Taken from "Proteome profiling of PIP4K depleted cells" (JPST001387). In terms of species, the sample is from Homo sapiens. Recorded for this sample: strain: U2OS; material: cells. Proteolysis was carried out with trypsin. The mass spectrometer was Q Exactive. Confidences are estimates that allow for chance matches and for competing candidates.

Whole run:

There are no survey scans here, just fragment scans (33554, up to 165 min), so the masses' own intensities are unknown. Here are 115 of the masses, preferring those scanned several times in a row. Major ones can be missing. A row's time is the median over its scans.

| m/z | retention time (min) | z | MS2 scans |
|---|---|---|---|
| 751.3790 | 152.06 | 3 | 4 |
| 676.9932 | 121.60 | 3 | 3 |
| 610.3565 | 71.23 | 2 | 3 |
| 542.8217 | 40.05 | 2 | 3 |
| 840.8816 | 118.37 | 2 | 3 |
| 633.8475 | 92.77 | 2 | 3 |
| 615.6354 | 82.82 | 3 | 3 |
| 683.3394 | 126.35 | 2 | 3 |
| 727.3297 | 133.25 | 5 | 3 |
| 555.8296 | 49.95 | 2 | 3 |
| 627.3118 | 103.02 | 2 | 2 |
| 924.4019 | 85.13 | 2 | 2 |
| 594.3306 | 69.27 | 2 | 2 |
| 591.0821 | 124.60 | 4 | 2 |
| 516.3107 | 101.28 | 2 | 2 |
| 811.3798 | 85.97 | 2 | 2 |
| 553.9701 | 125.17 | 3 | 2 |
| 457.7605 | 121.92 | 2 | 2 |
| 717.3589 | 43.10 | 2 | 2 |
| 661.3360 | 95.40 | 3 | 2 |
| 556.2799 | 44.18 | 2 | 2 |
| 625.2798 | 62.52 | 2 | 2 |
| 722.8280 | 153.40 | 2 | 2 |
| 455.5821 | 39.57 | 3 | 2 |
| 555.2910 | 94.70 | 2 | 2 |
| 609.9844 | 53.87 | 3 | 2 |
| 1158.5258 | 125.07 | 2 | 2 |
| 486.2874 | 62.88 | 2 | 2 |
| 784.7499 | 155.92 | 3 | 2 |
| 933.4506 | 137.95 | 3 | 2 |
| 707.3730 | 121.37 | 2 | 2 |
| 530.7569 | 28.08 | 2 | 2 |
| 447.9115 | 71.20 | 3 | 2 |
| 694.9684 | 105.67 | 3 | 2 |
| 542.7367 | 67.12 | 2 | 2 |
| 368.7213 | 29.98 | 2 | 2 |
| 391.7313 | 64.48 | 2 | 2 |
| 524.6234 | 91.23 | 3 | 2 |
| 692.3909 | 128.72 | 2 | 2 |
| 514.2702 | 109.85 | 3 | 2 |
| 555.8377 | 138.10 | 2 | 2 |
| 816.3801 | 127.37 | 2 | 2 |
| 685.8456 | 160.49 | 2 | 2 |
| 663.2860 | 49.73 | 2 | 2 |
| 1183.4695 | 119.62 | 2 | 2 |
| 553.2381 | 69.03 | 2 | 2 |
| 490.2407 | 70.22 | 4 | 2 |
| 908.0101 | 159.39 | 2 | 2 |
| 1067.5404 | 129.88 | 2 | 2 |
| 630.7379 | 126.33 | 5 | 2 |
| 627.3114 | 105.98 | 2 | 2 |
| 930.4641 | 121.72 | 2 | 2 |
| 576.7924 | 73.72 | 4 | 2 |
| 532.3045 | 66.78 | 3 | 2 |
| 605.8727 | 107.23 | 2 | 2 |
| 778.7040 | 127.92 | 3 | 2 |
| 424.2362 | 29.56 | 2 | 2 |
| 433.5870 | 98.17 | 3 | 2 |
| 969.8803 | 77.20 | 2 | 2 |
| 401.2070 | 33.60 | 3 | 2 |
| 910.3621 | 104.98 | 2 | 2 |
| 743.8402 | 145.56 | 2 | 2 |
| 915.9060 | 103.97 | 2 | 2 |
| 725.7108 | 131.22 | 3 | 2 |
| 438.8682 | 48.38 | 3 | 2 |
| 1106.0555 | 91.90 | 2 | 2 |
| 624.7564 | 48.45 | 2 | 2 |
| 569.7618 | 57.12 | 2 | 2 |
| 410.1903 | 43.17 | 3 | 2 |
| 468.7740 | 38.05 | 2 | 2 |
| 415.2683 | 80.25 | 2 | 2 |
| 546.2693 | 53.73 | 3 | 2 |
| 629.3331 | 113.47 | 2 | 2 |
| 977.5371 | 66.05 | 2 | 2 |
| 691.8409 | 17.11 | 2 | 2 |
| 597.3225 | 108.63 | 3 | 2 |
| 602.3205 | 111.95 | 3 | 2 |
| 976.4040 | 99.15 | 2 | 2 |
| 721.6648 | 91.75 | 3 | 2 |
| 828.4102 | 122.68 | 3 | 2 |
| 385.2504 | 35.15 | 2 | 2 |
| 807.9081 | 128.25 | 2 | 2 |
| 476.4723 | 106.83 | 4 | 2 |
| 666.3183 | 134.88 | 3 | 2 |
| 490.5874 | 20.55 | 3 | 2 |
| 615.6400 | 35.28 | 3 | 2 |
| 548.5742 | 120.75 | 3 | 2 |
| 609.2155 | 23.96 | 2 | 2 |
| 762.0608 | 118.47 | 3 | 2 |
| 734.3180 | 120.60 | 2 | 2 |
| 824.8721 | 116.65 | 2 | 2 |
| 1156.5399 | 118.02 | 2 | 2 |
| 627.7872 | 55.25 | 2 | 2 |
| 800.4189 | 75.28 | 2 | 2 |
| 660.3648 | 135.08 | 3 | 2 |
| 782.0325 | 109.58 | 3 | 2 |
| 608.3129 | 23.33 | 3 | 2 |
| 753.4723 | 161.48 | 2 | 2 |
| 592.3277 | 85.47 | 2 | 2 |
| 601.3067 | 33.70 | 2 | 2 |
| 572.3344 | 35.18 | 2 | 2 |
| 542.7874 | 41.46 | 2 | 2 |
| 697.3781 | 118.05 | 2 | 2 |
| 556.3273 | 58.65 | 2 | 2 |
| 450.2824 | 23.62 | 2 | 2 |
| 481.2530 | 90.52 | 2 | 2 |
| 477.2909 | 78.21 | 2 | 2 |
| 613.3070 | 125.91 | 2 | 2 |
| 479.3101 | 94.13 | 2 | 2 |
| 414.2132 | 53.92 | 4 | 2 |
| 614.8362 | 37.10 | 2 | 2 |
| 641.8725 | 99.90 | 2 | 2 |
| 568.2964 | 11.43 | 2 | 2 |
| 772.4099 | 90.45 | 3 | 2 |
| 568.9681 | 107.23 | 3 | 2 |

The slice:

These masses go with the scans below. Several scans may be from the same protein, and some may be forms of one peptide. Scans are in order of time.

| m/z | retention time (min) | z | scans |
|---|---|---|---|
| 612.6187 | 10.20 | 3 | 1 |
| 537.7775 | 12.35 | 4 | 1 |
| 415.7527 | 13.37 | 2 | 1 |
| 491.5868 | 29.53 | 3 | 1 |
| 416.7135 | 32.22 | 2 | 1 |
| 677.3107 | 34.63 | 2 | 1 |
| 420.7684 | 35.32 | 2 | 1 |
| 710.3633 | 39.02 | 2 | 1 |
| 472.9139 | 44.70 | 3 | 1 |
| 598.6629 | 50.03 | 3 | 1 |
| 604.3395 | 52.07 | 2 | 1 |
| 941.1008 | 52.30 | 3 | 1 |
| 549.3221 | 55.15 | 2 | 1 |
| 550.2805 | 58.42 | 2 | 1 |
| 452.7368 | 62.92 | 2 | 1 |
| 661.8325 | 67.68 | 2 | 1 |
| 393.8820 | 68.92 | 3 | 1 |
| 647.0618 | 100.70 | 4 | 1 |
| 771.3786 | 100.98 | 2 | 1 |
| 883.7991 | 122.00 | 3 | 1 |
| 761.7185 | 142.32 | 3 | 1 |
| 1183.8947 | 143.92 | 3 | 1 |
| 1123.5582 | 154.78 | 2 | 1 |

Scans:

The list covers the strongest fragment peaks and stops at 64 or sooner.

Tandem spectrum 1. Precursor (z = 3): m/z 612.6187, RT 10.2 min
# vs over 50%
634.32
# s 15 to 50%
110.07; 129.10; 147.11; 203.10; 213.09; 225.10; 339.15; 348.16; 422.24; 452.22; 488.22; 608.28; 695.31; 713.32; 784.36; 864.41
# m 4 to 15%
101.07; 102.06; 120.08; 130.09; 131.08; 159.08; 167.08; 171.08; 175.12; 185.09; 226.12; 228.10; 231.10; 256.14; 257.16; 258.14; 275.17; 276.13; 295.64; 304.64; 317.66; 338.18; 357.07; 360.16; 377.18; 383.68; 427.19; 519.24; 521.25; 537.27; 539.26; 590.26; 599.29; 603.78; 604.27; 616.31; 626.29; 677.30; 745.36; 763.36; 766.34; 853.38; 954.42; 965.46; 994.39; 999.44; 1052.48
Interpretation: HSLNSSSASTTEPDFQK
Match probability: 99%
Source protein: Leucine-rich PPR motif-containing protein, mitochondrial (LRPPRC, P42704)
Fragment matches:
mz,ion
101.07,immonium Q
102.06,immonium E
110.07,immonium H
120.08,immonium F
129.10,y1-H2O+
130.09,y1-NH3+
131.08,internal SA-CO
147.11,y1+
159.08,internal SA
185.09,internal PD-CO
203.10,internal TT
213.09,internal PD
225.10,b2+
231.10,internal TE
257.16,y2-H2O+
258.14,y2-NH3+
275.17,y2+
276.13,internal FQ
304.64,b6-H2O++
317.66,y5++
338.18,b3+
348.16,b7-H2O++
360.16,internal PDF
383.68,b8-H2O++
422.24,y3+
427.19,b9-H2O++
452.22,b4+
488.22,internal PDFQ
521.25,b5-H2O+
537.27,y4+
539.26,b5+
608.28,b6-H2O+
616.31,y5-H2O+
626.29,b6+
634.32,y5+
695.31,b7-H2O+
713.32,b7+
745.36,y6-H2O+
763.36,y6+
766.34,b8-H2O+
784.36,b8+
853.38,b9-H2O+
864.41,y7+
954.42,b10-H2O+
965.46,y8+
1052.48,y9+

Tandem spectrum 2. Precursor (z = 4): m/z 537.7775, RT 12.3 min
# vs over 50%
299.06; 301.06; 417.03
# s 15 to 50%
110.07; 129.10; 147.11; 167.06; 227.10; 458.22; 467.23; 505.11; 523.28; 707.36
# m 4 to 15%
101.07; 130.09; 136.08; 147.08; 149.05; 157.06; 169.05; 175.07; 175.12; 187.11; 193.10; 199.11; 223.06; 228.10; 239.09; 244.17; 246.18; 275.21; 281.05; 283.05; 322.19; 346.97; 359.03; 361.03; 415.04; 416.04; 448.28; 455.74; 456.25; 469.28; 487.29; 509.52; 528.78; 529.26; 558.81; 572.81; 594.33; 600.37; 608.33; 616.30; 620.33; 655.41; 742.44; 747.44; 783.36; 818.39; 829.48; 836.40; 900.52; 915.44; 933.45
Interpretation: KTASVLSKDDVAPESGDTTVK
Match probability: 90%
Source protein: Ribosomal L1 domain-containing protein 1 (RSL1D1, O76021)
Fragment matches:
mz,ion
129.10,y1-H2O+
130.09,y1-NH3+
147.11,y1+
246.18,y2+
448.28,y4+
458.22,y9-H2O++
467.23,y9++
469.28,b5-H2O+
487.29,b5+
523.28,b10++
572.81,b11++
600.37,b6+
608.33,b12++
620.33,y6+
707.36,y7+
818.39,y8-H2O+
836.40,y8+
915.44,y9-H2O+
933.45,y9+

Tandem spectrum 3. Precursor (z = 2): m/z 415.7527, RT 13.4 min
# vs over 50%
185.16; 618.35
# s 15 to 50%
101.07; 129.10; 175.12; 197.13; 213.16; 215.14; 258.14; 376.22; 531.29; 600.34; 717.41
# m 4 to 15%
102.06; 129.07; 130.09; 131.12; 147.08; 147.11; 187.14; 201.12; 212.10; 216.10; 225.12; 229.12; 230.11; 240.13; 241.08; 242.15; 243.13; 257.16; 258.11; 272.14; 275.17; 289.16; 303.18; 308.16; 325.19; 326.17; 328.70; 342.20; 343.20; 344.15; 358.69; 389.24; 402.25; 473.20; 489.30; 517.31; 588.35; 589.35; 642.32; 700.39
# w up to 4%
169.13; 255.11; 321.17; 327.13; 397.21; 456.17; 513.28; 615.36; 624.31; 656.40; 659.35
Interpretation: LVELTQK
Match probability: 90%
Fragment matches:
mz,ion
101.07,immonium Q
102.06,immonium E
129.10,y1-H2O+
130.09,y1-NH3+
147.11,y1+
185.16,a2+
187.14,internal LT-CO
197.13,internal LT-H2O
201.12,internal VE-CO
212.10,internal TQ-H2O
213.16,b2+
215.14,internal LT
225.12,internal EL-H2O
229.12,internal VE
230.11,internal TQ
243.13,internal EL
257.16,y2-H2O+
258.14,y2-NH3+
275.17,y2+
325.19,internal LTQ-H2O
342.20,b3+
343.20,internal LTQ
376.22,y3+
489.30,y4+
600.34,y5-H2O+
618.35,y5+
700.39,y6-NH3+
717.41,y6+

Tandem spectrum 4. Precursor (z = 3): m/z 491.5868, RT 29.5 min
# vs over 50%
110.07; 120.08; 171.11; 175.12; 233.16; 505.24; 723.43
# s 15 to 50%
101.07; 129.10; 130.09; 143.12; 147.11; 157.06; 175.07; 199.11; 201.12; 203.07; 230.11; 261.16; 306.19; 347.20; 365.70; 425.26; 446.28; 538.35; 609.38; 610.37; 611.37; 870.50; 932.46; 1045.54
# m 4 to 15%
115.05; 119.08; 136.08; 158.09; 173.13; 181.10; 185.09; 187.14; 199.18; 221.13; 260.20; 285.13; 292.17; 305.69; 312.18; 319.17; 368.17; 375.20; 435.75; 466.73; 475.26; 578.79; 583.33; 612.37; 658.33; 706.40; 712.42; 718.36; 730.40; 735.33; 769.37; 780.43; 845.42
Interpretation: PTTQISDFHVATR
Match probability: 99%
Source protein: Beta-galactosidase (lacZ, P00722, Escherichia coli)
Fragment matches:
mz,ion
101.07,immonium Q
110.07,immonium H
120.08,immonium F
158.09,y1-NH3+
171.11,a2+
175.12,y1+
181.10,b2-H2O+
199.11,b2+
292.17,y5++
347.20,y3+
365.70,y6++
446.28,y4+
466.73,y8++
505.24,b9-H2O++
578.79,y10-NH3++
583.33,y5+
730.40,y6+
845.42,y7+
932.46,y8+
1045.54,y9+

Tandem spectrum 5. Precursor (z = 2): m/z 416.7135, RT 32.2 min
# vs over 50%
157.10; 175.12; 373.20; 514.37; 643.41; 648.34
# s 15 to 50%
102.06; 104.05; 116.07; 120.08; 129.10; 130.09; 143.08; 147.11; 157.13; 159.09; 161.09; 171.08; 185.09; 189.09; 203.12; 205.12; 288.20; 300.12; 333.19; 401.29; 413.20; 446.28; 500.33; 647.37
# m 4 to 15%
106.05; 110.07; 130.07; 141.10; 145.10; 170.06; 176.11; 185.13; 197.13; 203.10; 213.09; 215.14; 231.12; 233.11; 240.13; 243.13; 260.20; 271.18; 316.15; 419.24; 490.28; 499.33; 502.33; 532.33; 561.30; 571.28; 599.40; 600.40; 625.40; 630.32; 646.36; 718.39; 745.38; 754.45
Interpretation: SPSDLWK
Match probability: 99%
Source protein: DNA topoisomerase 2-alpha (TOP2A, P11388) (or a close relative)
Fragment matches:
mz,ion
129.10,y1-H2O+
130.09,y1-NH3+
147.11,y1+
157.10,a2+
159.09,immonium W
185.09,b2+
300.12,internal PSD
316.15,internal SDL
333.19,y2+
373.20,y6++
413.20,internal PSDL
446.28,y3+
561.30,y4+
630.32,y5-H2O+
648.34,y5+
745.38,y6+

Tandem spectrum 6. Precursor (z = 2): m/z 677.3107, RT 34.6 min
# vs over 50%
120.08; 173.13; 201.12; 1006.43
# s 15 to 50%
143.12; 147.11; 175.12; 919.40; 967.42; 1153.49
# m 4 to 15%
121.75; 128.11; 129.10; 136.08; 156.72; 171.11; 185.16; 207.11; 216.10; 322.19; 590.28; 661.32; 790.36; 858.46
Interpretation: SLFSEEAANEEK
Match probability: 99%
Source protein: Steroid receptor RNA activator 1 (SRA1, Q9HD15)
Fragment matches:
mz,ion
120.08,immonium F
129.10,y1-H2O+
147.11,y1+
173.13,a2+
201.12,b2+
590.28,y5+
661.32,y6+
790.36,y7+
919.40,y8+
1006.43,y9+
1153.49,y10+

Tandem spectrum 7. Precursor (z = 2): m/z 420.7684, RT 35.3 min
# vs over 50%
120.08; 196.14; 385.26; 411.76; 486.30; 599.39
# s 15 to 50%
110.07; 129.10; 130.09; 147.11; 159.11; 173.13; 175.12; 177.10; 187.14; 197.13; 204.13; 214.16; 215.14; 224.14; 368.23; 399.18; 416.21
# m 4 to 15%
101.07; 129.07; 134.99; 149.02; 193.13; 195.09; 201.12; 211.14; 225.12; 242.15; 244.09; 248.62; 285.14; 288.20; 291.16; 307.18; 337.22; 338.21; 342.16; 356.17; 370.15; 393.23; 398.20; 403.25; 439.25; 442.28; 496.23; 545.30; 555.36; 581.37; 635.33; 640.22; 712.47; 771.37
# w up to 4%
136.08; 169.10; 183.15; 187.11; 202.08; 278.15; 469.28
Interpretation: QLLTPLR
Match probability: 99%
Source protein: Beta-galactosidase (lacZ, P00722, Escherichia coli)
Fragment matches:
mz,ion
101.07,a1+
175.12,y1+
183.15,internal PL-CO
187.14,internal LT-CO
197.13,internal LT-H2O
211.14,internal PL
214.16,a2+
215.14,internal LT
224.14,b2-H2O+
225.12,b2-NH3+
242.15,b2+
288.20,y2+
337.22,b3-H2O+
338.21,b3-NH3+
368.23,y3-NH3+
385.26,y3+
411.76,parent-H2O++
439.25,b4-NH3+
469.28,y4-NH3+
486.30,y4+
581.37,y5-H2O+
599.39,y5+
712.47,y6+

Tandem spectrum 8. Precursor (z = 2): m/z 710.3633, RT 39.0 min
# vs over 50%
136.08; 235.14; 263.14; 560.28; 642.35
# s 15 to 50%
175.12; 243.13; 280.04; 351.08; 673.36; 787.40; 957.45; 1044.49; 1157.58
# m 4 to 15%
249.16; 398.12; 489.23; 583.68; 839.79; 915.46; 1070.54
Interpretation: VYLEQNLAAQDR
Match probability: 99%
Source protein: Tyrosine-protein phosphatase non-receptor type 23 (PTPN23, Q9H3S7)
Fragment matches:
mz,ion
136.08,immonium Y
175.12,y1+
235.14,a2+
243.13,internal LE
263.14,b2+
489.23,y4+
560.28,y5+
673.36,y6+
787.40,y7+
915.46,y8+
1044.49,y9+
1157.58,y10+

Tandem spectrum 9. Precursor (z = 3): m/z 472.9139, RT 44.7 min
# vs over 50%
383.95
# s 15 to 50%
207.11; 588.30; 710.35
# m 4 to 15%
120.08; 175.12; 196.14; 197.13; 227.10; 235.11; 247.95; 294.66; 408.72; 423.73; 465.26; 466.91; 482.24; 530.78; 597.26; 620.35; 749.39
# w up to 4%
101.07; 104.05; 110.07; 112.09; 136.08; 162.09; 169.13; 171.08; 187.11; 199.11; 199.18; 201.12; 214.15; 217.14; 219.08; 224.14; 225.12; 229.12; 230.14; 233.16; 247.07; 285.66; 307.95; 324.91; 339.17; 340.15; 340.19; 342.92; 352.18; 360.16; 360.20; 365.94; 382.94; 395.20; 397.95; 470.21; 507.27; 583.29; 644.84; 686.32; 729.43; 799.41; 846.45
Interpretation: QLDMILDEQRR
Match probability: 99%
Source protein: Protein ERGIC-53 (LMAN1, P49257)
Fragment matches:
mz,ion
101.07,a1+
104.05,immonium M
112.09,immonium R-NH3
175.12,y1+
214.15,a2+
224.14,b2-H2O+
225.12,b2-NH3+
230.14,y3++
285.66,y4-H2O++
294.66,y4++
339.17,b3-H2O+
340.15,b3-NH3+
352.18,y5++
360.16,internal LDM
408.72,y6++
465.26,y7++
466.91,parent-H2O+++
470.21,b4-H2O+
530.78,y8++
583.29,b5-H2O+
588.30,y9++
644.84,y10++
686.32,y5-NH3+
799.41,y6-NH3+
Likely interfering peptide: VPELFANR [z=2] - b2+ 197.13, y3+ 360.20, y4+ 507.27, y5+ 620.35, y6+ 749.39, y7+ 846.45

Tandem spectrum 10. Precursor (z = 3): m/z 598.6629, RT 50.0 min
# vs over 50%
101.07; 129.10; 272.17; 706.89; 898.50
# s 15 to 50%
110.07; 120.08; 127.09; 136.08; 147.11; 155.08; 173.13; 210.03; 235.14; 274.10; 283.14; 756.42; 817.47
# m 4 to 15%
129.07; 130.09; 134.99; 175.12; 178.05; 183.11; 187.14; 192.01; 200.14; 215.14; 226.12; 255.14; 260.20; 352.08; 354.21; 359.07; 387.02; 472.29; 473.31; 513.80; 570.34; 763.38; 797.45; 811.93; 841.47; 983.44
Interpretation: GPQVSGELKGPGVDVNLK
Match probability: 99%
Source protein: Neuroblast differentiation-associated protein AHNAK (AHNAK, Q09666)
Fragment matches:
mz,ion
101.07,immonium Q
127.09,a2+
129.10,y1-H2O+
130.09,y1-NH3+
147.11,y1+
155.08,b2+
255.14,a3+
260.20,y2+
274.10,internal SGE
283.14,b3+
473.31,y4+
513.80,y10++
570.34,y11++
706.89,y14++
756.42,y15++
811.93,y16-NH3++
841.47,y8+
898.50,y9+

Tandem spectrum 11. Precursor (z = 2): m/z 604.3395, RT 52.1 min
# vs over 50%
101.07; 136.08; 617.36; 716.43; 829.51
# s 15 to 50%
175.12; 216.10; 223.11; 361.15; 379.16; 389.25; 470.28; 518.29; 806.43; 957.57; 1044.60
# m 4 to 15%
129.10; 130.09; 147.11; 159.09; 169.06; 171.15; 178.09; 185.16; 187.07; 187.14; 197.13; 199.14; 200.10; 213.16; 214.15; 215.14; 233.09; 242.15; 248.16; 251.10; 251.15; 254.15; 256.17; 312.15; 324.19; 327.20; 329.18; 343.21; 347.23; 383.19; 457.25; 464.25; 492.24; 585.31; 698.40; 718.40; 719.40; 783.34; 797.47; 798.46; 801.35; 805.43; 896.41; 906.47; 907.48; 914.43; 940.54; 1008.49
Interpretation: YSQLVVETIR
Match probability: 99%
Source protein: Histone H1.10 (H1-10, Q92522)
Fragment matches:
mz,ion
101.07,immonium Q
136.08,immonium Y
171.15,internal VV-CO
175.12,y1+
185.16,internal LV-CO
187.14,internal TI-CO
197.13,internal TI-H2O
199.14,internal VV
213.16,internal LV
214.15,internal QL-CO
215.14,internal TI
216.10,internal SQ
223.11,a2+
233.09,b2-H2O+
242.15,internal QL
251.10,b2+
329.18,internal SQL
361.15,b3-H2O+
379.16,b3+
389.25,y3+
464.25,a4+
470.28,y8-H2O++
492.24,b4+
518.29,y4+
617.36,y5+
716.43,y6+
829.51,y7+
940.54,y8-NH3+
957.57,y8+
1044.60,y9+

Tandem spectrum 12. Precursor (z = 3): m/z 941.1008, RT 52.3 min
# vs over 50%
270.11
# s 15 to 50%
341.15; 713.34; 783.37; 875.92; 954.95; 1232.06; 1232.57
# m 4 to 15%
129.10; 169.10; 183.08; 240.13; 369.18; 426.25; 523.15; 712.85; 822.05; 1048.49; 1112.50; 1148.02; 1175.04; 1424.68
Interpretation: [+42.0106]-SASAPAAEGEGTPTQPASEKEPEMPGPR
Match probability: 90%
Source protein: Protein DEK (DEK, P35659)
Fragment matches:
mz,ion
169.10,internal AP
183.08,b2-H2O+
270.11,b3-H2O+
341.15,b4-H2O+
426.25,y4+
712.85,y13++
783.37,y7+
875.92,y16++
954.95,y18++
1112.50,y21++
1148.02,y22++
1175.04,y23-NH3++
1232.06,y24++
1232.57,y24++ 13C
1424.68,y13+

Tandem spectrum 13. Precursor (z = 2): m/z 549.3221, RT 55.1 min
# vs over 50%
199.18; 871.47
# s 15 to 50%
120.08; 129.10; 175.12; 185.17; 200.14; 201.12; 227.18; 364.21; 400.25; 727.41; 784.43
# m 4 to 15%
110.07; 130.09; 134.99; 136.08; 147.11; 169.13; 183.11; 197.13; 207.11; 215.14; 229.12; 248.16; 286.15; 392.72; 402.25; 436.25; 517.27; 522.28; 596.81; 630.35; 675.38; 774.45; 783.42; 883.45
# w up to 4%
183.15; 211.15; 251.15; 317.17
Interpretation: LLSGPLDQVR
Match probability: 90%
Source protein: Tyrosine-protein phosphatase non-receptor type 23 (PTPN23, Q9H3S7)
Fragment matches:
mz,ion
175.12,y1+
183.11,internal LS-H2O
183.15,internal PL-CO
199.18,a2+
201.12,internal LS
211.15,internal PL
227.18,b2+
229.12,internal LD
364.21,y6++
392.72,y7++
402.25,y3+
517.27,y4+
630.35,y5+
727.41,y6+
784.43,y7+
871.47,y8+

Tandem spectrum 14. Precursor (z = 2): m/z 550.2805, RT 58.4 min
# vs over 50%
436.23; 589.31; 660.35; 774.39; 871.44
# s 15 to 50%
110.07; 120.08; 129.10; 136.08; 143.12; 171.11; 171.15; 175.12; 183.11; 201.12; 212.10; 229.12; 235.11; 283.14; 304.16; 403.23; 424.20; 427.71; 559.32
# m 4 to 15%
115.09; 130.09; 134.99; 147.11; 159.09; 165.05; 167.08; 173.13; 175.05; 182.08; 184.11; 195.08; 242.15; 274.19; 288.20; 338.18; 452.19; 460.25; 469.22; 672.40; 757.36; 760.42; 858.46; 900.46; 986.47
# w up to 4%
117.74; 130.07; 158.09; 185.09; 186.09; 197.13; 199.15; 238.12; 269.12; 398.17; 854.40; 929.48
Interpretation: IDPNAWVER
Match probability: 99%
Source protein: Beta-galactosidase (lacZ, P00722, Escherichia coli)
Fragment matches:
mz,ion
158.09,y1-NH3+
159.09,immonium W
175.12,y1+
184.11,internal PN-CO
186.09,internal NA
201.12,a2+
212.10,internal PN
229.12,b2+
283.14,internal PNA
304.16,y2+
398.17,internal DPNA
403.23,y3+
427.71,y7-NH3++
436.23,y7++
469.22,internal PNAW
589.31,y4+
660.35,y5+
757.36,y6-NH3+
774.39,y6+
871.44,y7+
986.47,y8+

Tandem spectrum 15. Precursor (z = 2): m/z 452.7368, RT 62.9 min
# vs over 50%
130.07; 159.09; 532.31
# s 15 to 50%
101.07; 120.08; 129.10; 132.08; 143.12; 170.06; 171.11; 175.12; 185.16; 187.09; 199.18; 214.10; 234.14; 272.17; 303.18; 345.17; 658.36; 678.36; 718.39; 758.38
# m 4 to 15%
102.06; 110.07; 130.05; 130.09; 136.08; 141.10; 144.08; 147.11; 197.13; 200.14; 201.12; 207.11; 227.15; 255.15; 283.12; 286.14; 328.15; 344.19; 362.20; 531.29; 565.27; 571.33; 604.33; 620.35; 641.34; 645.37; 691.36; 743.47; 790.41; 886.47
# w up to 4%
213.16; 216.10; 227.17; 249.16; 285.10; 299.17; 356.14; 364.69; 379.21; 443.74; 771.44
Interpretation: WWGLQSK
Match probability: 99%
Source protein: Phosphatidylinositol transfer protein beta isoform (PITPNB, P48739)
Fragment matches:
mz,ion
101.07,immonium Q
129.10,y1-H2O+
130.09,y1-NH3+
147.11,y1+
159.09,immonium W
234.14,y2+
299.17,internal GLQ
344.19,y3-H2O+
345.17,a2+
362.20,y3+
532.31,y5+
718.39,y6+
Likely interfering peptide: WIGLDLSNGKPR [z=3] - y1+ 175.12, y5+ 571.33, y6+ 658.36, y7+ 771.44, y8+ 886.47

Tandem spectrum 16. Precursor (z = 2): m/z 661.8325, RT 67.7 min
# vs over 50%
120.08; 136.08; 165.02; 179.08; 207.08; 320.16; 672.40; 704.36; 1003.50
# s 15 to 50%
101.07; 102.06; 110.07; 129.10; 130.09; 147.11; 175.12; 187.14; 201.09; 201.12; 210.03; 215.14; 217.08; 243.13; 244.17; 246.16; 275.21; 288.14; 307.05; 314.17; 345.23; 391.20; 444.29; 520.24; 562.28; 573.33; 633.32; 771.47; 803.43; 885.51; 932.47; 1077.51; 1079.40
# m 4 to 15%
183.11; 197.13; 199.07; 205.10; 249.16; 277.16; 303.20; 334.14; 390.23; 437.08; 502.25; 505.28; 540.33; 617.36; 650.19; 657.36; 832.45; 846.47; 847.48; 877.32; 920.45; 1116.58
Interpretation: [+43.0058]-YLAEVAAGDDKK
Match probability: 90%
Source protein: 14-3-3 protein zeta/delta (YWHAZ, P63104)
Fragment matches:
mz,ion
102.06,immonium E
129.10,y1-H2O+
130.09,y1-NH3+
136.08,immonium Y
147.11,y1+
179.08,a1+
201.09,internal AE
207.08,b1+
275.21,y2+
314.17,internal LAE
320.16,b2+
390.23,y3+
391.20,b3+
502.25,y10++
520.24,b4+
562.28,y5+
633.32,y6+
704.36,y7+
803.43,y8+
932.47,y9+
1003.50,y10+
1116.58,y11+

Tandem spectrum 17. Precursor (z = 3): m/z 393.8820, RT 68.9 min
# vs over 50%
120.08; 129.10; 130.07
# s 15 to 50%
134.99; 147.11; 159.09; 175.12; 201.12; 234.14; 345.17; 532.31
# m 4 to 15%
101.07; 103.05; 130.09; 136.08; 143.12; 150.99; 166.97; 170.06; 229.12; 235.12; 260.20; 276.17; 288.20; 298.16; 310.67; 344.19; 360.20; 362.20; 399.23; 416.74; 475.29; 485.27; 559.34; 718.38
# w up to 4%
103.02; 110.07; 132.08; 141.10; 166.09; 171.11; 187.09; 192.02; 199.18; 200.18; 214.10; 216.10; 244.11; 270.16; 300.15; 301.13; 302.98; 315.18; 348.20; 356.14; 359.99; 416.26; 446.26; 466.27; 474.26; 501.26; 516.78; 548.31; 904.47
Compared with scan 15, the neutral mass is about 275.17 Da heavier. The peaks in common include that scan's y1+, y2+, y3+, y5+ and y6+.
Interpretation: FKWWGLQSK
Match probability: 99%
Source protein: Phosphatidylinositol transfer protein beta isoform (PITPNB, P48739)
Fragment matches:
mz,ion
101.07,immonium Q
120.08,immonium F
129.10,y1-H2O+
130.09,y1-NH3+
147.11,y1+
159.09,immonium W
234.14,y2+
276.17,b2+
344.19,y3-H2O+
345.17,y3-NH3+
362.20,y3+
475.29,y4+
516.78,y8++
532.31,y5+
718.38,y6+
904.47,y7+

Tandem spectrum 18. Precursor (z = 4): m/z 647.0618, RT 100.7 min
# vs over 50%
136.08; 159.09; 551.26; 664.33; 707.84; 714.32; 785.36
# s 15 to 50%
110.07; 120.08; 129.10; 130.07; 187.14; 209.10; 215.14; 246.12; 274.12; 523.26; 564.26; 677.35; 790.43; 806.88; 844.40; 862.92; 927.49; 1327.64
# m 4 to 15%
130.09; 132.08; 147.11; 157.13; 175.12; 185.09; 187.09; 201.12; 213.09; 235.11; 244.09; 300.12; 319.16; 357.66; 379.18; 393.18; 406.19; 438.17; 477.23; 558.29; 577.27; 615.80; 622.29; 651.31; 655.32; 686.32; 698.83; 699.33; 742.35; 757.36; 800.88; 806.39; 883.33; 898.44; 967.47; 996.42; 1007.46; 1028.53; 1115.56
Interpretation: AHDGGIYAISWSPDSTHLLSASGDK
Match probability: 99%
Source protein: WD repeat-containing protein 1 (WDR1, O75083)
Fragment matches:
mz,ion
110.07,immonium H
129.10,y1-H2O+
130.09,y1-NH3+
136.08,immonium Y
147.11,y1+
159.09,immonium W
185.09,internal SP
201.12,internal IS
209.10,b2+
213.09,internal PD
235.11,internal YA
274.12,y6-NH3++
300.12,internal SPD
319.16,y3+
357.66,b7++
393.18,b8++
406.19,y4+
438.17,b5+
477.23,y5+
523.26,a6+
551.26,b6+
558.29,y11++
564.26,y6+
577.27,b11-H2O++
615.80,y12++
651.31,internal PDSTHL
655.32,y13-H2O++
664.33,y13++
677.35,y7+
686.32,a7+
698.83,y14-H2O++
699.33,y14-NH3++
707.84,y14++
714.32,b7+
757.36,a8+
785.36,b8+
790.43,y8+
800.88,y15++
844.40,y16++
898.44,b9+
927.49,y9+
967.47,b10-H2O+
1028.53,y10+
1115.56,y11+
1327.64,y13+

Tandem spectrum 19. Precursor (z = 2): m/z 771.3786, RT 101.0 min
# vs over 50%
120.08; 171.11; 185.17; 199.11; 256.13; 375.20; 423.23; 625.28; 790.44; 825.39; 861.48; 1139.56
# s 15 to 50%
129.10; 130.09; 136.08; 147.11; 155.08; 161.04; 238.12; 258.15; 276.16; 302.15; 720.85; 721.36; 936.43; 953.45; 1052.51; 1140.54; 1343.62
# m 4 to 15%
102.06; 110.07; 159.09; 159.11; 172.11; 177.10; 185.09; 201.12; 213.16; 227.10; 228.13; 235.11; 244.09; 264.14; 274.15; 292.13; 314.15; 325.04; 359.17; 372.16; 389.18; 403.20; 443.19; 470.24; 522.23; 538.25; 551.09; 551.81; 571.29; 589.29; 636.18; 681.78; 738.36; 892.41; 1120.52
Interpretation: TPGFSVQSISDFEK
Match probability: 99%
Source protein: Protein AATF (AATF, Q9NY61)
Fragment matches:
mz,ion
102.06,immonium E
120.08,immonium F
129.10,y1-H2O+
130.09,y1-NH3+
147.11,y1+
155.08,internal PG
171.11,a2+
199.11,b2+
201.12,internal SI
228.13,a3+
235.11,internal FS
238.12,b3-H2O+
256.13,b3+
258.15,y2-H2O+
276.16,y2+
292.13,internal GFS
302.15,internal PGF
375.20,a4+
389.18,internal PGFS
403.20,b4+
423.23,y3+
538.25,y4+
571.29,b6-H2O+
589.29,b6+
625.28,y5+
720.85,y13++
738.36,y6+
825.39,y7+
936.43,y8-NH3+
953.45,y8+
1052.51,y9+
1139.56,y10+
1343.62,y12+

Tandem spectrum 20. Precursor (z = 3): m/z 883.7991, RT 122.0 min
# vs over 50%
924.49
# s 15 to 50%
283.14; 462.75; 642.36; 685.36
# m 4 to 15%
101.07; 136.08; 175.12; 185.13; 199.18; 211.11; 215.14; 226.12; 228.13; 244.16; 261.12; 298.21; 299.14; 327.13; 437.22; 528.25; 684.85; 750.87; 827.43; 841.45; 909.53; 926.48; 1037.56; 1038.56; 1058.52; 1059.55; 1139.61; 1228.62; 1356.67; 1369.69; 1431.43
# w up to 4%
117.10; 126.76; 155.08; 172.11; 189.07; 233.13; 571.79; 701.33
Interpretation: VQQELSRPGMLEMLLPGQPEAVAR
Match probability: 90%
Source protein: Glutathione synthetase (GSS, P48637)
Fragment matches:
mz,ion
101.07,immonium Q
155.08,internal PG
175.12,y1+
189.07,internal GM
211.11,b2-NH3+
226.12,internal QP
228.13,b2+
283.14,internal PGQ
462.75,y9++
528.25,internal PGMLE
642.36,y6+
684.85,b12++
685.36,b6+
827.43,y8+
841.45,b7+
924.49,y9+
1037.56,y10+
1038.56,y10+ 13C

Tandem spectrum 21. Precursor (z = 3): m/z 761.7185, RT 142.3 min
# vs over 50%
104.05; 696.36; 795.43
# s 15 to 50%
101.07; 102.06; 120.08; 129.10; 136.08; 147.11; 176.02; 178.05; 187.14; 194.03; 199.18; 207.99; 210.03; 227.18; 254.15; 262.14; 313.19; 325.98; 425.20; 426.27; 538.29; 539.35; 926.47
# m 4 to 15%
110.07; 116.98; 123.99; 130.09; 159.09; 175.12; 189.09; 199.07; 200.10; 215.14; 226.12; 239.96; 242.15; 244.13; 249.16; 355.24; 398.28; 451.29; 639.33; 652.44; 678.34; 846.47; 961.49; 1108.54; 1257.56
Interpretation: LLAQLLGTSEEDSMVGTLYDK
Match probability: 99%
Source protein: MYG1 exonuclease (MYG1, Q9HB07)
Fragment matches:
mz,ion
101.07,immonium Q
102.06,immonium E
104.05,immonium M
129.10,y1-H2O+
130.09,y1-NH3+
136.08,immonium Y
147.11,y1+
187.14,internal TL-CO
189.09,internal TS
199.18,a2+
200.10,internal AQ
215.14,internal TL
227.18,b2+
242.15,internal QL
244.13,y2-H2O+
262.14,y2+
313.19,internal LAQ
355.24,internal QLL
398.28,a4+
425.20,y3+
426.27,b4+
538.29,y4+
539.35,b5+
639.33,y5+
652.44,b6+
678.34,y6-H2O+
696.36,y6+
795.43,y7+
926.47,y8+

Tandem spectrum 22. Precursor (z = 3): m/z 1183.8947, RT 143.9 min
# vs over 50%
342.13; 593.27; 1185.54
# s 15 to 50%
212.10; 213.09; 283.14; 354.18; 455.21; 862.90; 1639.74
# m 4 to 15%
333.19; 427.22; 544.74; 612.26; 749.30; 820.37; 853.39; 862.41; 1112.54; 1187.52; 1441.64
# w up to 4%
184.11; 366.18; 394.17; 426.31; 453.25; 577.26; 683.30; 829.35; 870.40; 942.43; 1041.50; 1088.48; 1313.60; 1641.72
Interpretation: unknown

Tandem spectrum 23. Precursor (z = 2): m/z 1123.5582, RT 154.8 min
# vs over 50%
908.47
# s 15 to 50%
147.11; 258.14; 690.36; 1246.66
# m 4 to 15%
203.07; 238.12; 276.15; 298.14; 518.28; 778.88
Interpretation: DSLDPSFTHAMQLLTAEIEK
Match probability: 90%
Source protein: KH domain-containing, RNA-binding, signal transduction-associated protein 1 (KHDRBS1, Q07666)
Fragment matches:
mz,ion
147.11,y1+
203.07,b2+
258.14,y2-H2O+
276.15,y2+
298.14,b3-H2O+
518.28,y4+
690.36,y6+
778.88,b14++
908.47,y16++
1246.66,y11+

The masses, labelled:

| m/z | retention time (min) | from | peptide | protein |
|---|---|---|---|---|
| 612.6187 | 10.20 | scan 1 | HSLNSSSASTTEPDFQK | LRPPRC |
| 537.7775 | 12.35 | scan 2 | KTASVLSKDDVAPESGDTTVK | RSL1D1 |
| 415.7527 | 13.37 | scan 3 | LVELTQK | - |
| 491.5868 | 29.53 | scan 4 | PTTQISDFHVATR | lacZ |
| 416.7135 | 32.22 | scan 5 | SPSDLWK | TOP2A (or a close relative) |
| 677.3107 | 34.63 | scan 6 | SLFSEEAANEEK | SRA1 |
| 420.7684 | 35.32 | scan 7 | QLLTPLR | lacZ |
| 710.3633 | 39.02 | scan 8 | VYLEQNLAAQDR | PTPN23 |
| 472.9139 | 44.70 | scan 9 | QLDMILDEQRR | LMAN1 |
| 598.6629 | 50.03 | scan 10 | GPQVSGELKGPGVDVNLK | AHNAK |
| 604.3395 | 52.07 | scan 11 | YSQLVVETIR | H1-10 |
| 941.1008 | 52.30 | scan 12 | [+42.0106]-SASAPAAEGEGTPTQPASEKEPEMPGPR | DEK |
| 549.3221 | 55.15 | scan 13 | LLSGPLDQVR | PTPN23 |
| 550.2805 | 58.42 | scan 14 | IDPNAWVER | lacZ |
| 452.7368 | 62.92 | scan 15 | WWGLQSK | PITPNB |
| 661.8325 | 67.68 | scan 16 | [+43.0058]-YLAEVAAGDDKK | YWHAZ |
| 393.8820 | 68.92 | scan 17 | FKWWGLQSK | PITPNB |
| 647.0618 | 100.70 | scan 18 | AHDGGIYAISWSPDSTHLLSASGDK | WDR1 |
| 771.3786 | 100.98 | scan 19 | TPGFSVQSISDFEK | AATF |
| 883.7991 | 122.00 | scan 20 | VQQELSRPGMLEMLLPGQPEAVAR | GSS |
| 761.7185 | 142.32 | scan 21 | LLAQLLGTSEEDSMVGTLYDK | MYG1 |
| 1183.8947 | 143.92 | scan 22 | unknown | - |
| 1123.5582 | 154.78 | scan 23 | DSLDPSFTHAMQLLTAEIEK | KHDRBS1 |

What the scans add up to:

- Scans 4, 7 and 14: 3 peptides of Beta-galactosidase (lacZ, P00722, Escherichia coli). These scans cover residues 219-231, 776-782 and 802-810 of its 1024 residues.
- Scans 8 and 13: 2 peptides of Tyrosine-protein phosphatase non-receptor type 23 (PTPN23, Q9H3S7). These scans cover residues 528-537 and 614-625 of its 1636 residues.
- Scans 15 and 17: 2 peptides of Phosphatidylinositol transfer protein beta isoform (PITPNB, P48739). These scans cover residues 200-208 of its 271 residues.